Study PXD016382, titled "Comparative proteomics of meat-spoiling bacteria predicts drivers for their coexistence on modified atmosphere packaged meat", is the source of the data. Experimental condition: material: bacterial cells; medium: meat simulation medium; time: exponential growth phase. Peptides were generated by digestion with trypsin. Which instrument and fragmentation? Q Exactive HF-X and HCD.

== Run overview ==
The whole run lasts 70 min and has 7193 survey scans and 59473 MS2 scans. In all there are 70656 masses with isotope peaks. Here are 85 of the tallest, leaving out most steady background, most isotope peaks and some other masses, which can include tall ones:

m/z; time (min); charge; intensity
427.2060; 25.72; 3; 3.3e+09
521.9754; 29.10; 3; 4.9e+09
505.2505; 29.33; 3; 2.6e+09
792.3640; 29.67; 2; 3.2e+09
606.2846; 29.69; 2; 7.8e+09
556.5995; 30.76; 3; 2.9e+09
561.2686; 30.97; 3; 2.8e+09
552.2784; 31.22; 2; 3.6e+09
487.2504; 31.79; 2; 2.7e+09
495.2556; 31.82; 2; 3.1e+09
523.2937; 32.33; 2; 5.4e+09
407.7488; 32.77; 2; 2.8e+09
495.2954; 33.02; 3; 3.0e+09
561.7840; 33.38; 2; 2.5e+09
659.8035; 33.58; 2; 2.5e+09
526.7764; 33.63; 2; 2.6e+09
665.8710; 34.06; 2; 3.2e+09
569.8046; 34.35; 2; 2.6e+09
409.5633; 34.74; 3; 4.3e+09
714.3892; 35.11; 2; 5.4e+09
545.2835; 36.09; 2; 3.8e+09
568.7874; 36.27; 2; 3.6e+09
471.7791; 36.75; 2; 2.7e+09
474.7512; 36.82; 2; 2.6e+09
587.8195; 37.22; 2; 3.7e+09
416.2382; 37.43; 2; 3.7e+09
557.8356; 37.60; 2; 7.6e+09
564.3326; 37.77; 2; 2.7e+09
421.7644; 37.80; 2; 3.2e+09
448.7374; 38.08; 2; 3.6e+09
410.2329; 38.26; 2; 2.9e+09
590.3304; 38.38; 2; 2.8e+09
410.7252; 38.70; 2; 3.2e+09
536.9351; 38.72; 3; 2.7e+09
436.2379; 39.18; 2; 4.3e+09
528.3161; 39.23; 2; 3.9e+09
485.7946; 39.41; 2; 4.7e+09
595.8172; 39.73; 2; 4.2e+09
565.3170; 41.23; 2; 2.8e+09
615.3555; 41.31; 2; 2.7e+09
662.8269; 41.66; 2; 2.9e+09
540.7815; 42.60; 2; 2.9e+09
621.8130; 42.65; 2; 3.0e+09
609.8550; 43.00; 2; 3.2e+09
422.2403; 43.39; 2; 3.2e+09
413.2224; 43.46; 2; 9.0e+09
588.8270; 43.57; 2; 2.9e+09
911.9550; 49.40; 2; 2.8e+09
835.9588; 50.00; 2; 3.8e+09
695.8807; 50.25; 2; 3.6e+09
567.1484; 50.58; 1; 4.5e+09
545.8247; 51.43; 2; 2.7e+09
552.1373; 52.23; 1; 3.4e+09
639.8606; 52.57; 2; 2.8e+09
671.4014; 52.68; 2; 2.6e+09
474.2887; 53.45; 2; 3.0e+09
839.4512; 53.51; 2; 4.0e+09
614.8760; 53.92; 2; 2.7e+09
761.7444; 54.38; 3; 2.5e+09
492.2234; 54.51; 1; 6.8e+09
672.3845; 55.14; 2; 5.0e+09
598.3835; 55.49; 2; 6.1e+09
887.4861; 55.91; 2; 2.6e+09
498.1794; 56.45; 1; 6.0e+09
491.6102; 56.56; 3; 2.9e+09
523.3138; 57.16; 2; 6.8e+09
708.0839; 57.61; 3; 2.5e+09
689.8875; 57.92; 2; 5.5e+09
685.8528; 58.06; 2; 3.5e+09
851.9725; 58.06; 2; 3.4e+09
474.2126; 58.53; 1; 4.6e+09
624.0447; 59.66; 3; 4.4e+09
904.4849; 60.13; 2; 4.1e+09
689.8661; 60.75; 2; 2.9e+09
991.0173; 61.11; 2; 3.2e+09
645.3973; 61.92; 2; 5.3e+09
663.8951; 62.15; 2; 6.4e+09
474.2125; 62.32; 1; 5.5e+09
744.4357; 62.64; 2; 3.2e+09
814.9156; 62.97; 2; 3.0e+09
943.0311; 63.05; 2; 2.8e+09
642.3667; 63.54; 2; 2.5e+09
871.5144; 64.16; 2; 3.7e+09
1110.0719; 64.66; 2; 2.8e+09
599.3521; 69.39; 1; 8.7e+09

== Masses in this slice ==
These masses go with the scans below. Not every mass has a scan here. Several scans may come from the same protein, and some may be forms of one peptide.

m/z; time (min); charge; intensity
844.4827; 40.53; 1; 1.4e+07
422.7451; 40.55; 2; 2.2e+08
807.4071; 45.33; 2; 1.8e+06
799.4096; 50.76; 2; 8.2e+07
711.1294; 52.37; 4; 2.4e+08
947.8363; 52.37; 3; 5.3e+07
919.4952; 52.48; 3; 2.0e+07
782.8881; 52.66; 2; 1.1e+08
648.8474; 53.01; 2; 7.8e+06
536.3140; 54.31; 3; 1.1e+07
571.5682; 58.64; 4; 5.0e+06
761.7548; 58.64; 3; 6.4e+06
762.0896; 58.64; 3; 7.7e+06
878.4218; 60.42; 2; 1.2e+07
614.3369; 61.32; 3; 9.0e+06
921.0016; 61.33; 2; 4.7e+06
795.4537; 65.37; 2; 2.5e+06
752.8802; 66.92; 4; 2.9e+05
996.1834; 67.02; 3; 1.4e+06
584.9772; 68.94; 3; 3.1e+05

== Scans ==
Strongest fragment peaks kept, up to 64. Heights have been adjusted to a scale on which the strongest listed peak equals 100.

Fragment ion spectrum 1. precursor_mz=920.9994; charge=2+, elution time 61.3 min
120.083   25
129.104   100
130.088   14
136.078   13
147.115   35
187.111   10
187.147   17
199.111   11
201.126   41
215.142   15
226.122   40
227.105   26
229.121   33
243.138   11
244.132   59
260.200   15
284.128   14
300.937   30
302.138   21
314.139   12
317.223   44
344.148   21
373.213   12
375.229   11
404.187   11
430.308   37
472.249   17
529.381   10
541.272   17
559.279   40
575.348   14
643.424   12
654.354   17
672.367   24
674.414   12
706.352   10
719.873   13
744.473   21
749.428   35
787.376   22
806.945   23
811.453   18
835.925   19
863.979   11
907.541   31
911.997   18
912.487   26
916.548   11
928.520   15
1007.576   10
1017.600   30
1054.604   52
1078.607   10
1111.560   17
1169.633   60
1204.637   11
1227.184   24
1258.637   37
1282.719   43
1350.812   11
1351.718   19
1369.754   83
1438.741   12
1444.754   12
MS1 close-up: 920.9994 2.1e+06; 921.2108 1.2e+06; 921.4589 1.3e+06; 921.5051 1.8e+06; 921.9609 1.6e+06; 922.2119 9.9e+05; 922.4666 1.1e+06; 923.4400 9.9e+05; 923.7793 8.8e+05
Marked peaks: 120.083 immonium F, 129.104 y1-H2O, 130.088 y1-NH3, 136.078 immonium Y, 147.115 y1, 201.126 a2, 229.121 b2, 244.132 int. DK, 260.200 y2, 317.223 y3, 344.148 b3, 430.308 y4, 472.249 b4, 529.381 y5, 541.272 b5-H2O, 559.279 b5, 643.424 y6, 654.354 b6-H2O, 672.367 b6, 706.352 b12²⁺, 744.473 y7, 749.428 y13²⁺, 806.945 y14²⁺, 907.541 y8, 911.997 precursor-H2O²⁺, 912.487 precursor-NH3²⁺, 1054.604 y9, 1169.633 y10, 1282.719 y11, 1369.754 y12
Peptide: DLDKSLDFYTNVLGLK (confident, 99%)
From: Aldoketomutase (gloA, A0A4R9CNC2)

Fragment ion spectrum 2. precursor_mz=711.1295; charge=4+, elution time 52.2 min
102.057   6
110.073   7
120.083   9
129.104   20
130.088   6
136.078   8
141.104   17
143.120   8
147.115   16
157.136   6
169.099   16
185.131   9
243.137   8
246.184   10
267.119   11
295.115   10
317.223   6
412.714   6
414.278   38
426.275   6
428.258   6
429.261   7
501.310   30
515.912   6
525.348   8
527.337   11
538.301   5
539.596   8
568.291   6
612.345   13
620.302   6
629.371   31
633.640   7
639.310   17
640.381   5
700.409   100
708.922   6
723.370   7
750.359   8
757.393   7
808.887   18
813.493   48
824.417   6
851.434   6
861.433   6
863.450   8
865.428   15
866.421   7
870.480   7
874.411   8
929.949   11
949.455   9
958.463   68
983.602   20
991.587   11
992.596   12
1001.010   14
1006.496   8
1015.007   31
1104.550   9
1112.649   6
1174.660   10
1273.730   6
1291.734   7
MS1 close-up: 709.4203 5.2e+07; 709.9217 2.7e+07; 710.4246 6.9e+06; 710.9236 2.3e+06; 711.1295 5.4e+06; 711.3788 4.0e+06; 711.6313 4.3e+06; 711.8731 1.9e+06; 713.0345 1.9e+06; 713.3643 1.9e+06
Marked peaks: 102.057 immonium E, 110.073 immonium H, 120.083 immonium F, 129.104 y1-H2O, 130.088 y1-NH3, 141.104 a2, 147.115 y1, 157.136 int. IA-CO, 169.099 b2, 185.131 int. IA, 243.137 int. EL, 317.223 y3, 412.714 b9²⁺, 414.278 y4, 426.275 int. LIAQ, 501.310 y5, 539.596 b16³⁺, 568.291 b7-H2O, 612.345 y6-NH3, 620.302 b18³⁺, 629.371 y6, 639.310 b19³⁺, 700.409 y7, 723.370 b8, 808.887 b16²⁺, 813.493 y8, 824.417 b9, 861.433 b26³⁺, 865.428 b17²⁺, 929.949 b18²⁺, 949.455 b19-H2O²⁺, 958.463 b19²⁺, 983.602 y10, 1006.496 b20-NH3²⁺, 1015.007 b20²⁺, 1112.649 y11
Peptide: APFGGGVHTPELHSDNLEGLIAQSPGIK (confident, 99%)
From: Alpha-ketoacid dehydrogenase subunit beta (CKN69_11245, A0A2R8A1G3)

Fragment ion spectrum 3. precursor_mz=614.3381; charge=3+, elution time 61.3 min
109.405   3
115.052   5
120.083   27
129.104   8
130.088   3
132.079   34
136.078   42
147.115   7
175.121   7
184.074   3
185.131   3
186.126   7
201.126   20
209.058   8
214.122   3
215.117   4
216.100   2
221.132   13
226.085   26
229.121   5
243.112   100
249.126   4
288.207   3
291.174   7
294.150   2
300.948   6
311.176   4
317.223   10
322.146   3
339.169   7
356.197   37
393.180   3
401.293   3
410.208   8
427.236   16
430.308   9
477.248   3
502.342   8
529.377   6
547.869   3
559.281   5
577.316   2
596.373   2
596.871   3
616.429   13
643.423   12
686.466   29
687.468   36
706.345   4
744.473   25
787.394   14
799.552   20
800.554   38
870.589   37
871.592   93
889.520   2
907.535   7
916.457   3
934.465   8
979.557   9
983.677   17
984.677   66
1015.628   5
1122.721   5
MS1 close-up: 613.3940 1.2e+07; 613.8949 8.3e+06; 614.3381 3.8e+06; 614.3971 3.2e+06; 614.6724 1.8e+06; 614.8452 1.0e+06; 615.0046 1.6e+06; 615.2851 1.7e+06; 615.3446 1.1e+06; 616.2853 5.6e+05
Same neutral mass as scan 1, in a different charge state and at about the same time. Recurring here: that scan's b12²⁺, y1, y3, y4, y5, y6, y7 and y8.
Marked peaks: 120.083 immonium F, 129.104 y1-H2O, 130.088 y1-NH3, 136.078 immonium Y, 147.115 y1, 201.126 a2, 229.121 b2, 317.223 y3, 430.308 y4, 529.377 y5, 559.281 b5, 643.423 y6, 706.345 b12²⁺, 744.473 y7, 787.394 b7, 889.520 y8-H2O, 907.535 y8, 916.457 b8-H2O, 934.465 b8
Peptide: DLDKSLDFYTNVLGLK (confident, 99%)
From: Aldoketomutase (gloA, A0A4R9CNC2)
Probable second peptide in the scan: NQIAIALTLLR, 2+, precursor 613.40. Ions: 175.121 y1, 243.112 b2, 288.207 y2, 356.197 b3, 401.293 y3, 427.236 b4, 502.342 y4, 686.466 y6, 799.552 y7, 870.589 y8, 983.677 y9

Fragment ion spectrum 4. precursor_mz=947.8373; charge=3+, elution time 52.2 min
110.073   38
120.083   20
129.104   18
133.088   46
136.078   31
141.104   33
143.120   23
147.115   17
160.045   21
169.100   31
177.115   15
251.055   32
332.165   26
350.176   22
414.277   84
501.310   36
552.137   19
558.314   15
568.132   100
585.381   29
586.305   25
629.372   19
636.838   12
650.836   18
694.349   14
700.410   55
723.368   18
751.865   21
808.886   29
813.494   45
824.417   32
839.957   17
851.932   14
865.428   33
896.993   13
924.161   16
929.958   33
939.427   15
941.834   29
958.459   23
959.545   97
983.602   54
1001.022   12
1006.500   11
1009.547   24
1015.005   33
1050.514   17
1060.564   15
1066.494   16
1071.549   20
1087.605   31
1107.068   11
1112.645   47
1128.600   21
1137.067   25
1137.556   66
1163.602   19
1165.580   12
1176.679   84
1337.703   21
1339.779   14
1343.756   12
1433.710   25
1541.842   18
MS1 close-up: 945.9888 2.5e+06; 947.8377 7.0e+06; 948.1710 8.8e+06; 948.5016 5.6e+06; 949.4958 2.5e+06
The same neutral mass as scan 2, in a different charge state and at about the same time. The peaks in common include scan 2's y1, y4, y5, y6, y7, y8, y10 and y11.
Marked peaks: 110.073 immonium H, 120.083 immonium F, 129.104 y1-H2O, 141.104 a2, 147.115 y1, 169.100 b2, 414.277 y4, 501.310 y5, 558.314 a7, 586.305 b7, 629.372 y6, 650.836 b13²⁺, 694.349 b14²⁺, 700.410 y7, 723.368 b8, 751.865 b15²⁺, 808.886 b16²⁺, 813.494 y8, 824.417 b9, 839.957 y16²⁺, 865.428 b17²⁺, 924.161 y27³⁺, 929.958 b18²⁺, 941.834 precursor-H2O³⁺, 958.459 b19²⁺, 983.602 y10, 1006.500 b20-NH3²⁺, 1009.547 y19²⁺, 1015.005 b20²⁺, 1050.514 b11, 1071.549 b21²⁺, 1107.068 b22²⁺, 1112.645 y11, 1128.600 y21²⁺, 1163.602 b12, 1339.779 y13, 1541.842 y15
Peptide: APFGGGVHTPELHSDNLEGLIAQSPGIK (confident, 99%)
From: Alpha-ketoacid dehydrogenase subunit beta (CKN69_11245, A0A2R8A1G3)

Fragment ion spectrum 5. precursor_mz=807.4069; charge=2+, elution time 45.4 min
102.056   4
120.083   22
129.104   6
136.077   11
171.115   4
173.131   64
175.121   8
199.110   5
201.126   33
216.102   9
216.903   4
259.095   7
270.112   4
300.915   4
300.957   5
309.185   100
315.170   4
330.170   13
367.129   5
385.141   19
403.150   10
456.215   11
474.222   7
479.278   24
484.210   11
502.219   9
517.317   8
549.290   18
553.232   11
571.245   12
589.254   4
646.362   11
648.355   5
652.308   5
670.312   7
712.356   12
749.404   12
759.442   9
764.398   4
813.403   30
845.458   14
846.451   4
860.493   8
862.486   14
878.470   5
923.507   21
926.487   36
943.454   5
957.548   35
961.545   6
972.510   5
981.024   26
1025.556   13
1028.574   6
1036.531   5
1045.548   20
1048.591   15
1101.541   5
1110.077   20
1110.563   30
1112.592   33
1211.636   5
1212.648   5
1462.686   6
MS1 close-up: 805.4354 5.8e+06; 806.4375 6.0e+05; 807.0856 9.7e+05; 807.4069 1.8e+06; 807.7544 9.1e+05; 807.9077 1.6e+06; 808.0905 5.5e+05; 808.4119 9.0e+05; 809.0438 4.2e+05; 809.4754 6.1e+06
Marked peaks: 102.056 a1, 136.077 immonium Y, 175.121 y1, 270.112 b3-H2O, 385.141 b4-H2O, 403.150 b4, 474.222 a5, 484.210 b5-H2O, 502.219 b5, 549.290 y5, 571.245 b6-H2O, 589.254 b6, 648.355 y6-CH4SO, 670.312 b7-H2O, 712.356 y6, 749.404 y7-CH4SO, 813.403 y7, 862.486 y8-CH4SO, 926.487 y8, 1025.556 y9, 1048.591 y10-CH4SO, 1112.592 y10
Peptide: EGTDVSVITYGAM(ox)VR (confident, 99%)
From: Alpha-ketoacid dehydrogenase subunit beta (CKN69_11245, A0A2R8A1G3)

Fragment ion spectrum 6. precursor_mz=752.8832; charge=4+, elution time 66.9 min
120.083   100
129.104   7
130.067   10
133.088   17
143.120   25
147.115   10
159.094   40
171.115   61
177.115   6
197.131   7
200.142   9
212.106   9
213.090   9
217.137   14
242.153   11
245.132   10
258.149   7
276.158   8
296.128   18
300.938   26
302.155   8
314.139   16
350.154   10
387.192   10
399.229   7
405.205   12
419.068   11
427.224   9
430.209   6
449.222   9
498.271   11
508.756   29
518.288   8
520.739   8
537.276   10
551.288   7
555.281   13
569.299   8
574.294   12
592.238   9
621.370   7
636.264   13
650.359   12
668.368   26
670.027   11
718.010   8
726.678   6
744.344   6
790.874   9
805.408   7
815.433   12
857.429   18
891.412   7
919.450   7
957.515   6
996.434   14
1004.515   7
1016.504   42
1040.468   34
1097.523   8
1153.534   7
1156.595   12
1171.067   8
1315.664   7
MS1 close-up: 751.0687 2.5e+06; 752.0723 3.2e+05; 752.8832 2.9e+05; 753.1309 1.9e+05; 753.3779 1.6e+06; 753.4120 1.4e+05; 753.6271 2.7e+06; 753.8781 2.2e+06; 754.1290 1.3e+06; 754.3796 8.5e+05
Marked peaks: 120.083 immonium F, 129.104 y1-H2O, 130.067 y2-NH3²⁺, 143.120 a2, 147.115 y1, 159.094 immonium W, 171.115 b2, 212.106 int. PN, 213.090 int. PD, 217.137 int. FP-CO, 242.153 b3, 245.132 int. FP, 258.149 y2-H2O, 276.158 y2, 296.128 int. PDT-H2O, 302.155 int. PFG, 314.139 int. PDT, 387.192 y3-H2O, 405.205 y3, 427.224 int. PDTI, 449.222 int. FPFG, 508.756 y9²⁺, 518.288 y4, 537.276 b6-H2O, 555.281 b6, 574.294 int. PDTIF, 650.359 b7-H2O, 668.368 b7, 805.408 y7, 815.433 b8, 919.450 y8, 1016.504 y9, 1097.523 y19²⁺, 1171.067 y20²⁺, 1315.664 b13
Peptide: VAAPDTIFPFGQAENIWLPNATDIEEK + a sodium ion in place of a proton (+21.982 Da) (site open) (fairly confident, 90%)
From: Alpha-ketoacid dehydrogenase subunit beta (CKN69_11245, A0A2R8A1G3)

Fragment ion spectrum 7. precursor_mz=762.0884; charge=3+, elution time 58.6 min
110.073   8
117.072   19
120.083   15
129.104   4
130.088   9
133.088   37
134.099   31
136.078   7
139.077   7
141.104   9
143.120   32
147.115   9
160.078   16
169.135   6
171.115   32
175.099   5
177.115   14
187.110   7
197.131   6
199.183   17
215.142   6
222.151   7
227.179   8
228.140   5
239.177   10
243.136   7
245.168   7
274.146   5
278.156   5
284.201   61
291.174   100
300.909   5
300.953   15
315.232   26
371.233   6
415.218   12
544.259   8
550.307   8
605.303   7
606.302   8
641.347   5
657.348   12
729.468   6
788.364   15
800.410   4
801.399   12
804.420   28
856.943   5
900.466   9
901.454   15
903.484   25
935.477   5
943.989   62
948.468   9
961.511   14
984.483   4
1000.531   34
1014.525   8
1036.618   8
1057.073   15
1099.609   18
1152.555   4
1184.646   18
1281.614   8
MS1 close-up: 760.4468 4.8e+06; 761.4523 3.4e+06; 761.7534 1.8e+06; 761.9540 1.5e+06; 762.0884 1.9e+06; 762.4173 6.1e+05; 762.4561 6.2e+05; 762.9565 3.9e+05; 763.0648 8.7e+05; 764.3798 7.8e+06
Marked peaks: 110.073 immonium H, 120.083 immonium F, 129.104 y1-H2O, 130.088 y1-NH3, 143.120 a2, 147.115 y1, 169.135 int. PV-CO, 171.115 b2, 197.131 int. PV, 199.183 int. LL-CO, 215.142 int. LE-CO, 227.179 int. LL, 243.136 int. LE, 278.156 y2, 284.201 b3, 415.218 y3, 544.259 y4, 550.307 y9²⁺, 641.347 b12²⁺, 657.348 y5, 800.410 y13²⁺, 804.420 y6, 856.943 y14²⁺, 900.466 y15²⁺, 903.484 y7, 935.477 y16-NH3²⁺, 943.989 y16²⁺, 1000.531 y17²⁺, 1057.073 y18²⁺, 1099.609 y9, 1184.646 b11
Peptide: GLLISSIRDNDPVVFLEHMK with an M+1 precursor (confident, 99%)
From: Alpha-ketoacid dehydrogenase subunit beta (CKN69_11245, A0A2R8A1G3)

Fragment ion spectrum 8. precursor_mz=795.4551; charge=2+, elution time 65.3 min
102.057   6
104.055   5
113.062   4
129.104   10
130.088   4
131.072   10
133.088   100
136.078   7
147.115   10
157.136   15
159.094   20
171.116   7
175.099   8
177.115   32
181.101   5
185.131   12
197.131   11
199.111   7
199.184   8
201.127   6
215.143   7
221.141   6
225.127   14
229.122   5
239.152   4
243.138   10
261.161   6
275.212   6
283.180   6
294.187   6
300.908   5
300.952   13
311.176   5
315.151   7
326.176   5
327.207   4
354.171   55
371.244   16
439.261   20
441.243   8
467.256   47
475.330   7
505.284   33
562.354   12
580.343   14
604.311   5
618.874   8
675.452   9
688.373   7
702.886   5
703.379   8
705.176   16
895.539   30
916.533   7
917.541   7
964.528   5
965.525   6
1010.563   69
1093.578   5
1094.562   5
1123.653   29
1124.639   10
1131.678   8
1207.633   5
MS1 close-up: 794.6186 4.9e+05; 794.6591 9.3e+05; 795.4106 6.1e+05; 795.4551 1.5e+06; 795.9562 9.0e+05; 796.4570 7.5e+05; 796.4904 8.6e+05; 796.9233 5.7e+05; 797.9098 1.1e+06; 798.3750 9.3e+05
Marked peaks: 102.057 immonium E, 129.104 y1-H2O, 130.088 y1-NH3, 136.078 immonium Y, 147.115 y1, 197.131 a2, 201.127 int. LS, 215.143 int. IE-CO, 225.127 b2, 229.122 int. ID, 243.138 int. IE, 275.212 y2, 326.176 a3, 354.171 b3, 439.261 a4, 467.256 b4, 475.330 y4, 580.343 b5, 618.874 y11²⁺, 675.452 y6, 895.539 y8, 1010.563 y9, 1123.653 y10
Peptide: (pyro)-QIELIDGYLSSLKK (confident, 99%)
From: PadR family transcriptional regulator (CKN69_06530, A0A2R8A2V5)

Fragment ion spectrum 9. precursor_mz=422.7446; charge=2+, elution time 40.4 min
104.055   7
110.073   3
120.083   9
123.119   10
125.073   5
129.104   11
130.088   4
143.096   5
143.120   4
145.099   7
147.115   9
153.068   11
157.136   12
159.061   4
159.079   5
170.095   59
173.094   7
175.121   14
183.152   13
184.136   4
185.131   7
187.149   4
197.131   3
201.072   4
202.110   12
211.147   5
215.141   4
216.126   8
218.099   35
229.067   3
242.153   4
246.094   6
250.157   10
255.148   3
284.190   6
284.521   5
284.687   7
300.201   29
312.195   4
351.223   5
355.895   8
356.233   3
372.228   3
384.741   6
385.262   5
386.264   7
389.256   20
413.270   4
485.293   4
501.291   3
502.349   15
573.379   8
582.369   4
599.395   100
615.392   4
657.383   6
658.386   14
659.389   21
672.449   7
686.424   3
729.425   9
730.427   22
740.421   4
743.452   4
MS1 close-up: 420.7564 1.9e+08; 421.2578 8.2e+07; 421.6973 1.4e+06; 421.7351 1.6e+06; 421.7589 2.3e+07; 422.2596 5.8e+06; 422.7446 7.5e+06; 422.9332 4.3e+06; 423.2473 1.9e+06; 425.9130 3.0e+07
Marked peaks: 104.055 immonium M, 175.121 y1, 218.099 a2, 229.067 b2-NH3, 246.094 b2, 300.201 y5²⁺, 312.195 int. PIT, 372.228 y3-NH3, 389.256 y3, 582.369 y5-NH3, 599.395 y5
Peptide: NMPITIR (fairly confident, 95%)
From: Alpha-ketoacid dehydrogenase subunit beta (CKN69_11245, A0A2R8A1G3)

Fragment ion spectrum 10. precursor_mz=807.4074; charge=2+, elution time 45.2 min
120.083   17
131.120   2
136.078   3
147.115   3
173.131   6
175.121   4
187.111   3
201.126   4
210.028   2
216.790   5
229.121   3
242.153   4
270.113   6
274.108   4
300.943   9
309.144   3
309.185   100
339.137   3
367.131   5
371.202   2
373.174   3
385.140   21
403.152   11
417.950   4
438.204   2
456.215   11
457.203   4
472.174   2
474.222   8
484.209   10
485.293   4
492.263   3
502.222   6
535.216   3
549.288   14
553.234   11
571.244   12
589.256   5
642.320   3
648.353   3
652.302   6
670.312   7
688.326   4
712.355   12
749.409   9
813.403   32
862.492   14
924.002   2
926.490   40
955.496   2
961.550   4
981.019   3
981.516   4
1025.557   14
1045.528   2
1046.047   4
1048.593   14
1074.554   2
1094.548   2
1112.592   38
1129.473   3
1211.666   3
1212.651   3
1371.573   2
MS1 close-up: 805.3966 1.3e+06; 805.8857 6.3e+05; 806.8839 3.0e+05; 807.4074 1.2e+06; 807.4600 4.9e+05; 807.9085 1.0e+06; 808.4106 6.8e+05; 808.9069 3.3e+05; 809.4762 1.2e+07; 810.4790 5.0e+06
Same precursor as scan 5 and at about the same time. The peaks in common include scan 5's b6, y1, y5, y6, y7, y8, y9 and y10.
Marked peaks: 136.078 immonium Y, 175.121 y1, 187.111 int. VS, 270.113 b3-H2O, 274.108 int. GTD, 385.140 b4-H2O, 403.152 b4, 484.209 b5-H2O, 485.293 y5-CH4SO, 492.263 y4, 502.222 b5, 549.288 y5, 571.244 b6-H2O, 589.256 b6, 648.353 y6-CH4SO, 670.312 b7-H2O, 688.326 b7, 712.355 y6, 749.409 y7-CH4SO, 813.403 y7, 862.492 y8-CH4SO, 926.490 y8, 1025.557 y9, 1048.593 y10-CH4SO, 1112.592 y10, 1211.666 y11
Peptide: EGTDVSVITYGAM(ox)VR (confident, 99%)
From: Alpha-ketoacid dehydrogenase subunit beta (CKN69_11245, A0A2R8A1G3)

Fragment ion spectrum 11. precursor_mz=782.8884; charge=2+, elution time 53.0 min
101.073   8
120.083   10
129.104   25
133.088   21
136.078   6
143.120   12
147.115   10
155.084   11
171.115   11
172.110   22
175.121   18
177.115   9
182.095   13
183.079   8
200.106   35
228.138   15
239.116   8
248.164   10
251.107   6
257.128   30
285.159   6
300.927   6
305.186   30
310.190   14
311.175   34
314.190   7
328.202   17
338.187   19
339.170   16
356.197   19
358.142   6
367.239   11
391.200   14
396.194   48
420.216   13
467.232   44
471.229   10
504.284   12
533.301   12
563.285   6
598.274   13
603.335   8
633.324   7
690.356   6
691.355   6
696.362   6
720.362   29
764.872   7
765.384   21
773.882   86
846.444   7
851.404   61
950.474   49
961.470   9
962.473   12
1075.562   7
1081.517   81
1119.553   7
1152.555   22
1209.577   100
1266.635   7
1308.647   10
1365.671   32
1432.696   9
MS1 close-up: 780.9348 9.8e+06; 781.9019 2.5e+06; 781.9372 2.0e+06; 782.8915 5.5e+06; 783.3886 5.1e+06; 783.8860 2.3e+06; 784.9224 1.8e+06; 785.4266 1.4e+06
Marked peaks: 101.073 a1, 172.110 a2, 175.121 y1, 182.095 b2-H2O, 183.079 b2-NH3, 200.106 b2, 228.138 int. AGV, 239.116 b3-H2O, 257.128 b3, 285.159 int. AGVG, 328.202 a4, 338.187 b4-H2O, 339.170 b4-NH3, 356.197 b4, 391.200 y3, 396.194 b5-NH3, 467.232 b6-NH3, 504.284 y4, 598.274 b7-NH3, 633.324 y5, 696.362 b8-H2O, 720.362 y6, 773.882 precursor-H2O²⁺, 851.404 y7, 950.474 y8, 1081.517 y9, 1152.555 y10, 1209.577 y11, 1308.647 y12, 1365.671 y13
Peptide: QAGVGAMVMSEISER (confident, 99%)
From: Alpha-ketoacid dehydrogenase subunit beta (CKN69_11245, A0A2R8A1G3)

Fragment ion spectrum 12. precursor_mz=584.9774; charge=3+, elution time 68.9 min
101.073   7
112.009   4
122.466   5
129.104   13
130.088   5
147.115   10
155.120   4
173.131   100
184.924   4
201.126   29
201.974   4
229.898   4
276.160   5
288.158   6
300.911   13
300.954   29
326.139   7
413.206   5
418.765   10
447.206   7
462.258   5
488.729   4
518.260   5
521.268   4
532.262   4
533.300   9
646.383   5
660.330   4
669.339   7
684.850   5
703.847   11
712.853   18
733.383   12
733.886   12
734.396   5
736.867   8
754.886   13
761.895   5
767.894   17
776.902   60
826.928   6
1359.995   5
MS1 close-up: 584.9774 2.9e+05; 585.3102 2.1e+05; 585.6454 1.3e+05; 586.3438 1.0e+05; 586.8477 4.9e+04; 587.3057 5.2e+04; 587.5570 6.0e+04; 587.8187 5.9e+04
Marked peaks: 129.104 y1-H2O, 130.088 y1-NH3, 147.115 y1, 173.131 a2, 201.126 b2, 276.160 y2, 288.158 b3, 462.258 y4, 533.300 y5, 646.383 y6, 684.850 y12²⁺, 733.383 y13²⁺, 733.886 y13²⁺ M+1, 767.894 y14-H2O²⁺, 776.902 y14²⁺
Peptide: TVSPLDIETIIASVEK with a calcium ion in place of two protons (+37.947 Da); the site is not settled (fairly confident, 90%)
From: Alpha-ketoacid dehydrogenase subunit beta (CKN69_11245, A0A2R8A1G3)

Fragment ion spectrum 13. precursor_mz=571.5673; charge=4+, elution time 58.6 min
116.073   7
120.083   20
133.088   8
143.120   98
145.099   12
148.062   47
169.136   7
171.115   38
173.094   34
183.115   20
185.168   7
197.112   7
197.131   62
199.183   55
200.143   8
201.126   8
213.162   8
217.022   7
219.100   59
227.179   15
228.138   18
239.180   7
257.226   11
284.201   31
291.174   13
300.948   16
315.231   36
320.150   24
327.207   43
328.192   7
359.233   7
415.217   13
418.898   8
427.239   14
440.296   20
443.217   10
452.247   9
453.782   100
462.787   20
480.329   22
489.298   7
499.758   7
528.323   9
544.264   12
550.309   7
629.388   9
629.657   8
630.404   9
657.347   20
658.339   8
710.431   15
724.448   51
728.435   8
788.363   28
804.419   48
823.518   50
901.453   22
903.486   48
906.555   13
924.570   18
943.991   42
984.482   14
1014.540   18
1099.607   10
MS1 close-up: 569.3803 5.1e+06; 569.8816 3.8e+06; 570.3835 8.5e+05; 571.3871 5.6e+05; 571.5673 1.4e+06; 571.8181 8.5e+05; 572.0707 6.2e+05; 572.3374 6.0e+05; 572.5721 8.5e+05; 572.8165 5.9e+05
Marked peaks: 120.083 immonium F, 143.120 a2, 171.115 b2, 284.201 b3, 415.217 y3, 452.247 y7²⁺, 544.264 y4, 550.309 y9²⁺, 629.657 y16³⁺, 657.347 y5, 804.419 y6, 823.518 b8-NH3, 903.486 y7, 943.991 y16²⁺, 1099.607 y9
Peptide: GLLISSIRDNDPVVFLEHMK (fairly confident, 90%)
From: Alpha-ketoacid dehydrogenase subunit beta (CKN69_11245, A0A2R8A1G3)

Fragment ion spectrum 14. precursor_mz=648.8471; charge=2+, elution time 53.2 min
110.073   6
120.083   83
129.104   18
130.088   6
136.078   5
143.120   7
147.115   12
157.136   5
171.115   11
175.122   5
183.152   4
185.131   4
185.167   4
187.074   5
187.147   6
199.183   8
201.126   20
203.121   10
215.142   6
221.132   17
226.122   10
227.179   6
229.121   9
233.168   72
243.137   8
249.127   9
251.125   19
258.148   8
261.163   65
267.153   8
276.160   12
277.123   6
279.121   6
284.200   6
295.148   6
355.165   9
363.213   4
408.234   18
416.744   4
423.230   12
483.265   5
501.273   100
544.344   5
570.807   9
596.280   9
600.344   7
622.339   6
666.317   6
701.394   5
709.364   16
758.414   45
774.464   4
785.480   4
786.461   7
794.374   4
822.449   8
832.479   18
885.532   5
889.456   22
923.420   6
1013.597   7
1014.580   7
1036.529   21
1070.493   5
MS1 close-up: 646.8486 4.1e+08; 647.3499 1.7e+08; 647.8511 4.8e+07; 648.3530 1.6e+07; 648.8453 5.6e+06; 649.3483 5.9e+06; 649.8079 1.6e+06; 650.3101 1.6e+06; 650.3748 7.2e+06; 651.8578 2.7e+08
Marked peaks: 120.083 immonium F, 129.104 y1-H2O, 130.088 y1-NH3, 147.115 y1, 201.126 int. TV, 226.122 int. PQ, 233.168 a2, 251.125 int. FM-CO, 258.148 y2-H2O, 261.163 b2, 267.153 int. FF-CO, 276.160 y2, 279.121 int. FM, 295.148 int. FF, 355.165 int. PQE, 408.234 b3, 483.265 y4-H2O, 501.273 y4, 600.344 y5, 701.394 y6, 758.414 y7, 889.456 y8, 1036.529 y9
Peptide: LFFMGTVPQEK (confident, 99%)
From: PadR family transcriptional regulator (CKN69_06530, A0A2R8A2V5)

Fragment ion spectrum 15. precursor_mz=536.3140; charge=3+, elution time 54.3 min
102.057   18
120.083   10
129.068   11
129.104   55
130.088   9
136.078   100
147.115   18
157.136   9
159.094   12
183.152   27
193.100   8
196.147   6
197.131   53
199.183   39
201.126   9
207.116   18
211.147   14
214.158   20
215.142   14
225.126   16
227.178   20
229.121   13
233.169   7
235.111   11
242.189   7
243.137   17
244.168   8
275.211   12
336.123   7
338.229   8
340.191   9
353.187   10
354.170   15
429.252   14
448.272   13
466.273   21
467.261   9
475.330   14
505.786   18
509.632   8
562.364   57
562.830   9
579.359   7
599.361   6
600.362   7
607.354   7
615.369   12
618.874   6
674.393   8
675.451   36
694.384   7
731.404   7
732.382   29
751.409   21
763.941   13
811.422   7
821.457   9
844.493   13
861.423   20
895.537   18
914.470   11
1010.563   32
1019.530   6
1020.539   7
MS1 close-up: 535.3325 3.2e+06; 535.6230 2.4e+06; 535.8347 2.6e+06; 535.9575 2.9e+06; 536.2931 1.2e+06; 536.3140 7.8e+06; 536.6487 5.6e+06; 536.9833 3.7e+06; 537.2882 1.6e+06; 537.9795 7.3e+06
Against scan 8, this peptide measures about 17.02 Da heavier. The peaks in common include scan 8's y1, y2, y4, y6, y8, y9 and y11²⁺.
Marked peaks: 102.057 immonium E, 129.104 y1-H2O, 130.088 y1-NH3, 136.078 immonium Y, 147.115 y1, 199.183 int. LI-CO, 201.126 int. LS, 214.158 a2, 215.142 int. IE-CO, 225.126 b2-NH3, 227.178 int. LI, 229.121 int. ID, 242.189 int. LK, 243.137 int. IE, 275.211 y2, 336.123 int. DGY, 338.229 y6²⁺, 353.187 b3-H2O, 354.170 b3-NH3, 448.272 y8²⁺, 466.273 b4-H2O, 467.261 b4-NH3, 475.330 y4, 505.786 y9²⁺, 562.364 y5, 579.359 b5-H2O, 618.874 y11²⁺, 674.393 y12-H2O²⁺, 675.451 y6, 694.384 b6-H2O, 751.409 b7-H2O, 895.537 y8, 914.470 b8-H2O, 1010.563 y9
Peptide: QIELIDGYLSSLKK (confident, 99%)
From: PadR family transcriptional regulator (CKN69_06530, A0A2R8A2V5)

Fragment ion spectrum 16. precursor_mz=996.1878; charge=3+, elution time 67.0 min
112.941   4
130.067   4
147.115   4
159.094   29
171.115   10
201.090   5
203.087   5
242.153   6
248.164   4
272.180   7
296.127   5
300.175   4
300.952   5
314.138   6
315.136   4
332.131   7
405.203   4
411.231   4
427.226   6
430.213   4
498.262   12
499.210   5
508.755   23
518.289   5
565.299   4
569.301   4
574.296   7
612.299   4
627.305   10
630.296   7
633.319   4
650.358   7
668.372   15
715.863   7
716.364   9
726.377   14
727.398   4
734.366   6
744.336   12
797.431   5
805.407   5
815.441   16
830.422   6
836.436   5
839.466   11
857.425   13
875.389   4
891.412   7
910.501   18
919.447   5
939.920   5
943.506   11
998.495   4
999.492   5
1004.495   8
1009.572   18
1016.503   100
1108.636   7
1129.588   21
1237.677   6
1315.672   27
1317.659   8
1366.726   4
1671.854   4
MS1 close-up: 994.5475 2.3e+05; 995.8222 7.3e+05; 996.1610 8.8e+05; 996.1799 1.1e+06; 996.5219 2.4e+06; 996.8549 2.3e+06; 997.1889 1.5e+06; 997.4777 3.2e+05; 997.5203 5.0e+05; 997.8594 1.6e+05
Against scan 6, this peptide measures about 21.96 Da lighter. The peaks in common include scan 6's b8, y1, y3, y4, y7, y8, y9 and y9²⁺.
Marked peaks: 130.067 y2-NH3²⁺, 147.115 y1, 159.094 immonium W, 171.115 b2, 201.090 int. AE, 242.153 b3, 272.180 int. IW-CO, 296.127 int. PDT-H2O, 300.175 int. IW, 314.138 int. PDT, 315.136 int. AEN, 405.203 y3, 427.226 int. PDTI, 430.213 int. PFGQ, 508.755 y9²⁺, 518.289 y4, 565.299 y10²⁺, 574.296 int. PDTIF, 630.296 int. PFGQAE, 633.319 y5, 650.358 b7-H2O, 668.372 b7, 734.366 y6, 797.431 b8-H2O, 805.407 y7, 815.441 b8, 919.447 y8, 998.495 y9-H2O, 1016.503 y9, 1129.588 y10, 1671.854 b16
Peptide: VAAPDTIFPFGQAENIWLPNATDIEEK (fairly confident, 90%)
From: Alpha-ketoacid dehydrogenase subunit beta (CKN69_11245, A0A2R8A1G3)

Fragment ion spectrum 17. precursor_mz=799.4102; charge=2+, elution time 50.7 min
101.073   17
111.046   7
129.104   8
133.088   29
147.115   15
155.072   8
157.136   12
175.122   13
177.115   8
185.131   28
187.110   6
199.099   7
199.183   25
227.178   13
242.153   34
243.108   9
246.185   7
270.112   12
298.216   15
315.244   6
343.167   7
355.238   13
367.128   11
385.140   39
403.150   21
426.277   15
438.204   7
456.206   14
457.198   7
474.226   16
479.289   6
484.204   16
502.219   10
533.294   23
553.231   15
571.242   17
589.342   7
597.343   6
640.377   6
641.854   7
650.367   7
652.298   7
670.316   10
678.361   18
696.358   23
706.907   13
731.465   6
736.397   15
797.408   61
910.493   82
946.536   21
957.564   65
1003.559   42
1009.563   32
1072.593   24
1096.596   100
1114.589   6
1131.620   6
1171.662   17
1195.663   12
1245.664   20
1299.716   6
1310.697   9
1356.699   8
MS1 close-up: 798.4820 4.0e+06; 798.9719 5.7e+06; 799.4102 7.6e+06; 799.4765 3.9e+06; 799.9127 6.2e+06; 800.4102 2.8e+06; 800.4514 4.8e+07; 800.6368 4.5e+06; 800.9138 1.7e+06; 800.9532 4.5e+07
Relative to scan 5, this peptide measures about 15.99 Da lighter. Shared peaks include scan 5's b4, b5 and y1. Moved by the same mass: that scan's y5 to 533.294, y6 to 696.358, y7 to 797.408, y8 to 910.493, y9 to 1009.563.
Marked peaks: 175.122 y1, 187.110 int. VS, 270.112 b3-H2O, 385.140 b4-H2O, 403.150 b4, 474.226 a5, 502.219 b5, 533.294 y5, 571.242 b6-H2O, 670.316 b7-H2O, 696.358 y6, 797.408 y7, 910.493 y8, 1009.563 y9, 1096.596 y10, 1195.663 y11, 1310.697 y12
Peptide: EGTDVSVITYGAMVR (confident, 99%)
From: Alpha-ketoacid dehydrogenase subunit beta (CKN69_11245, A0A2R8A1G3)

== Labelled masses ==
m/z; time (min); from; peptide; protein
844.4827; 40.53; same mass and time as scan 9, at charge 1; NMPITIR; Alpha-ketoacid dehydrogenase subunit beta (A0A2R8A1G3)
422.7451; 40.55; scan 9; NMPITIR; Alpha-ketoacid dehydrogenase subunit beta (A0A2R8A1G3)
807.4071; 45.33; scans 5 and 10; EGTDVSVITYGAM(ox)VR; Alpha-ketoacid dehydrogenase subunit beta (A0A2R8A1G3)
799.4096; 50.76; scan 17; EGTDVSVITYGAMVR; Alpha-ketoacid dehydrogenase subunit beta (A0A2R8A1G3)
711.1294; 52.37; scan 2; APFGGGVHTPELHSDNLEGLIAQSPGIK; Alpha-ketoacid dehydrogenase subunit beta (A0A2R8A1G3)
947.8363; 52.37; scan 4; APFGGGVHTPELHSDNLEGLIAQSPGIK; Alpha-ketoacid dehydrogenase subunit beta (A0A2R8A1G3)
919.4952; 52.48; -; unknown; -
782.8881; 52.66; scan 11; QAGVGAMVMSEISER; Alpha-ketoacid dehydrogenase subunit beta (A0A2R8A1G3)
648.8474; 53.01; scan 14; LFFMGTVPQEK; PadR family transcriptional regulator (A0A2R8A2V5)
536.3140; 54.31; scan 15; QIELIDGYLSSLKK; PadR family transcriptional regulator (A0A2R8A2V5)
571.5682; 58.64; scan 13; GLLISSIRDNDPVVFLEHMK; Alpha-ketoacid dehydrogenase subunit beta (A0A2R8A1G3)
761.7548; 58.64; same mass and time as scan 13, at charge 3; GLLISSIRDNDPVVFLEHMK; Alpha-ketoacid dehydrogenase subunit beta (A0A2R8A1G3)
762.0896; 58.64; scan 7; GLLISSIRDNDPVVFLEHMK with an M+1 precursor; Alpha-ketoacid dehydrogenase subunit beta (A0A2R8A1G3)
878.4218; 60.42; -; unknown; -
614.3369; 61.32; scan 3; DLDKSLDFYTNVLGLK; gloA
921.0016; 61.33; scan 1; DLDKSLDFYTNVLGLK; gloA
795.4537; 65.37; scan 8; (pyro)-QIELIDGYLSSLKK; PadR family transcriptional regulator (A0A2R8A2V5)
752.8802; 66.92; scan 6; VAAPDTIFPFGQAENIWLPNATDIEEK with a sodium ion in place of a proton (+21.982 Da) (unlocalised); Alpha-ketoacid dehydrogenase subunit beta (A0A2R8A1G3)
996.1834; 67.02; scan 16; VAAPDTIFPFGQAENIWLPNATDIEEK; Alpha-ketoacid dehydrogenase subunit beta (A0A2R8A1G3)
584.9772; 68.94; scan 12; TVSPLDIETIIASVEK, carrying a calcium ion in place of two protons (+37.947 Da) at an undetermined site; Alpha-ketoacid dehydrogenase subunit beta (A0A2R8A1G3)

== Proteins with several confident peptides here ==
- Scans 2, 4, 5, 6, 7, 9, 10, 11, 12, 13, 16 and 17: 7 peptides of Alpha-ketoacid dehydrogenase subunit beta (CKN69_11245, A0A2R8A1G3). These scans cover residues 110-144, 156-175, 201-215, 238-253, 266-280 and 292-318 of its 325 residues.
- Scans 8, 14 and 15: 2 peptides of PadR family transcriptional regulator (CKN69_06530, A0A2R8A2V5). These scans cover residues 97-121 of its 194 residues.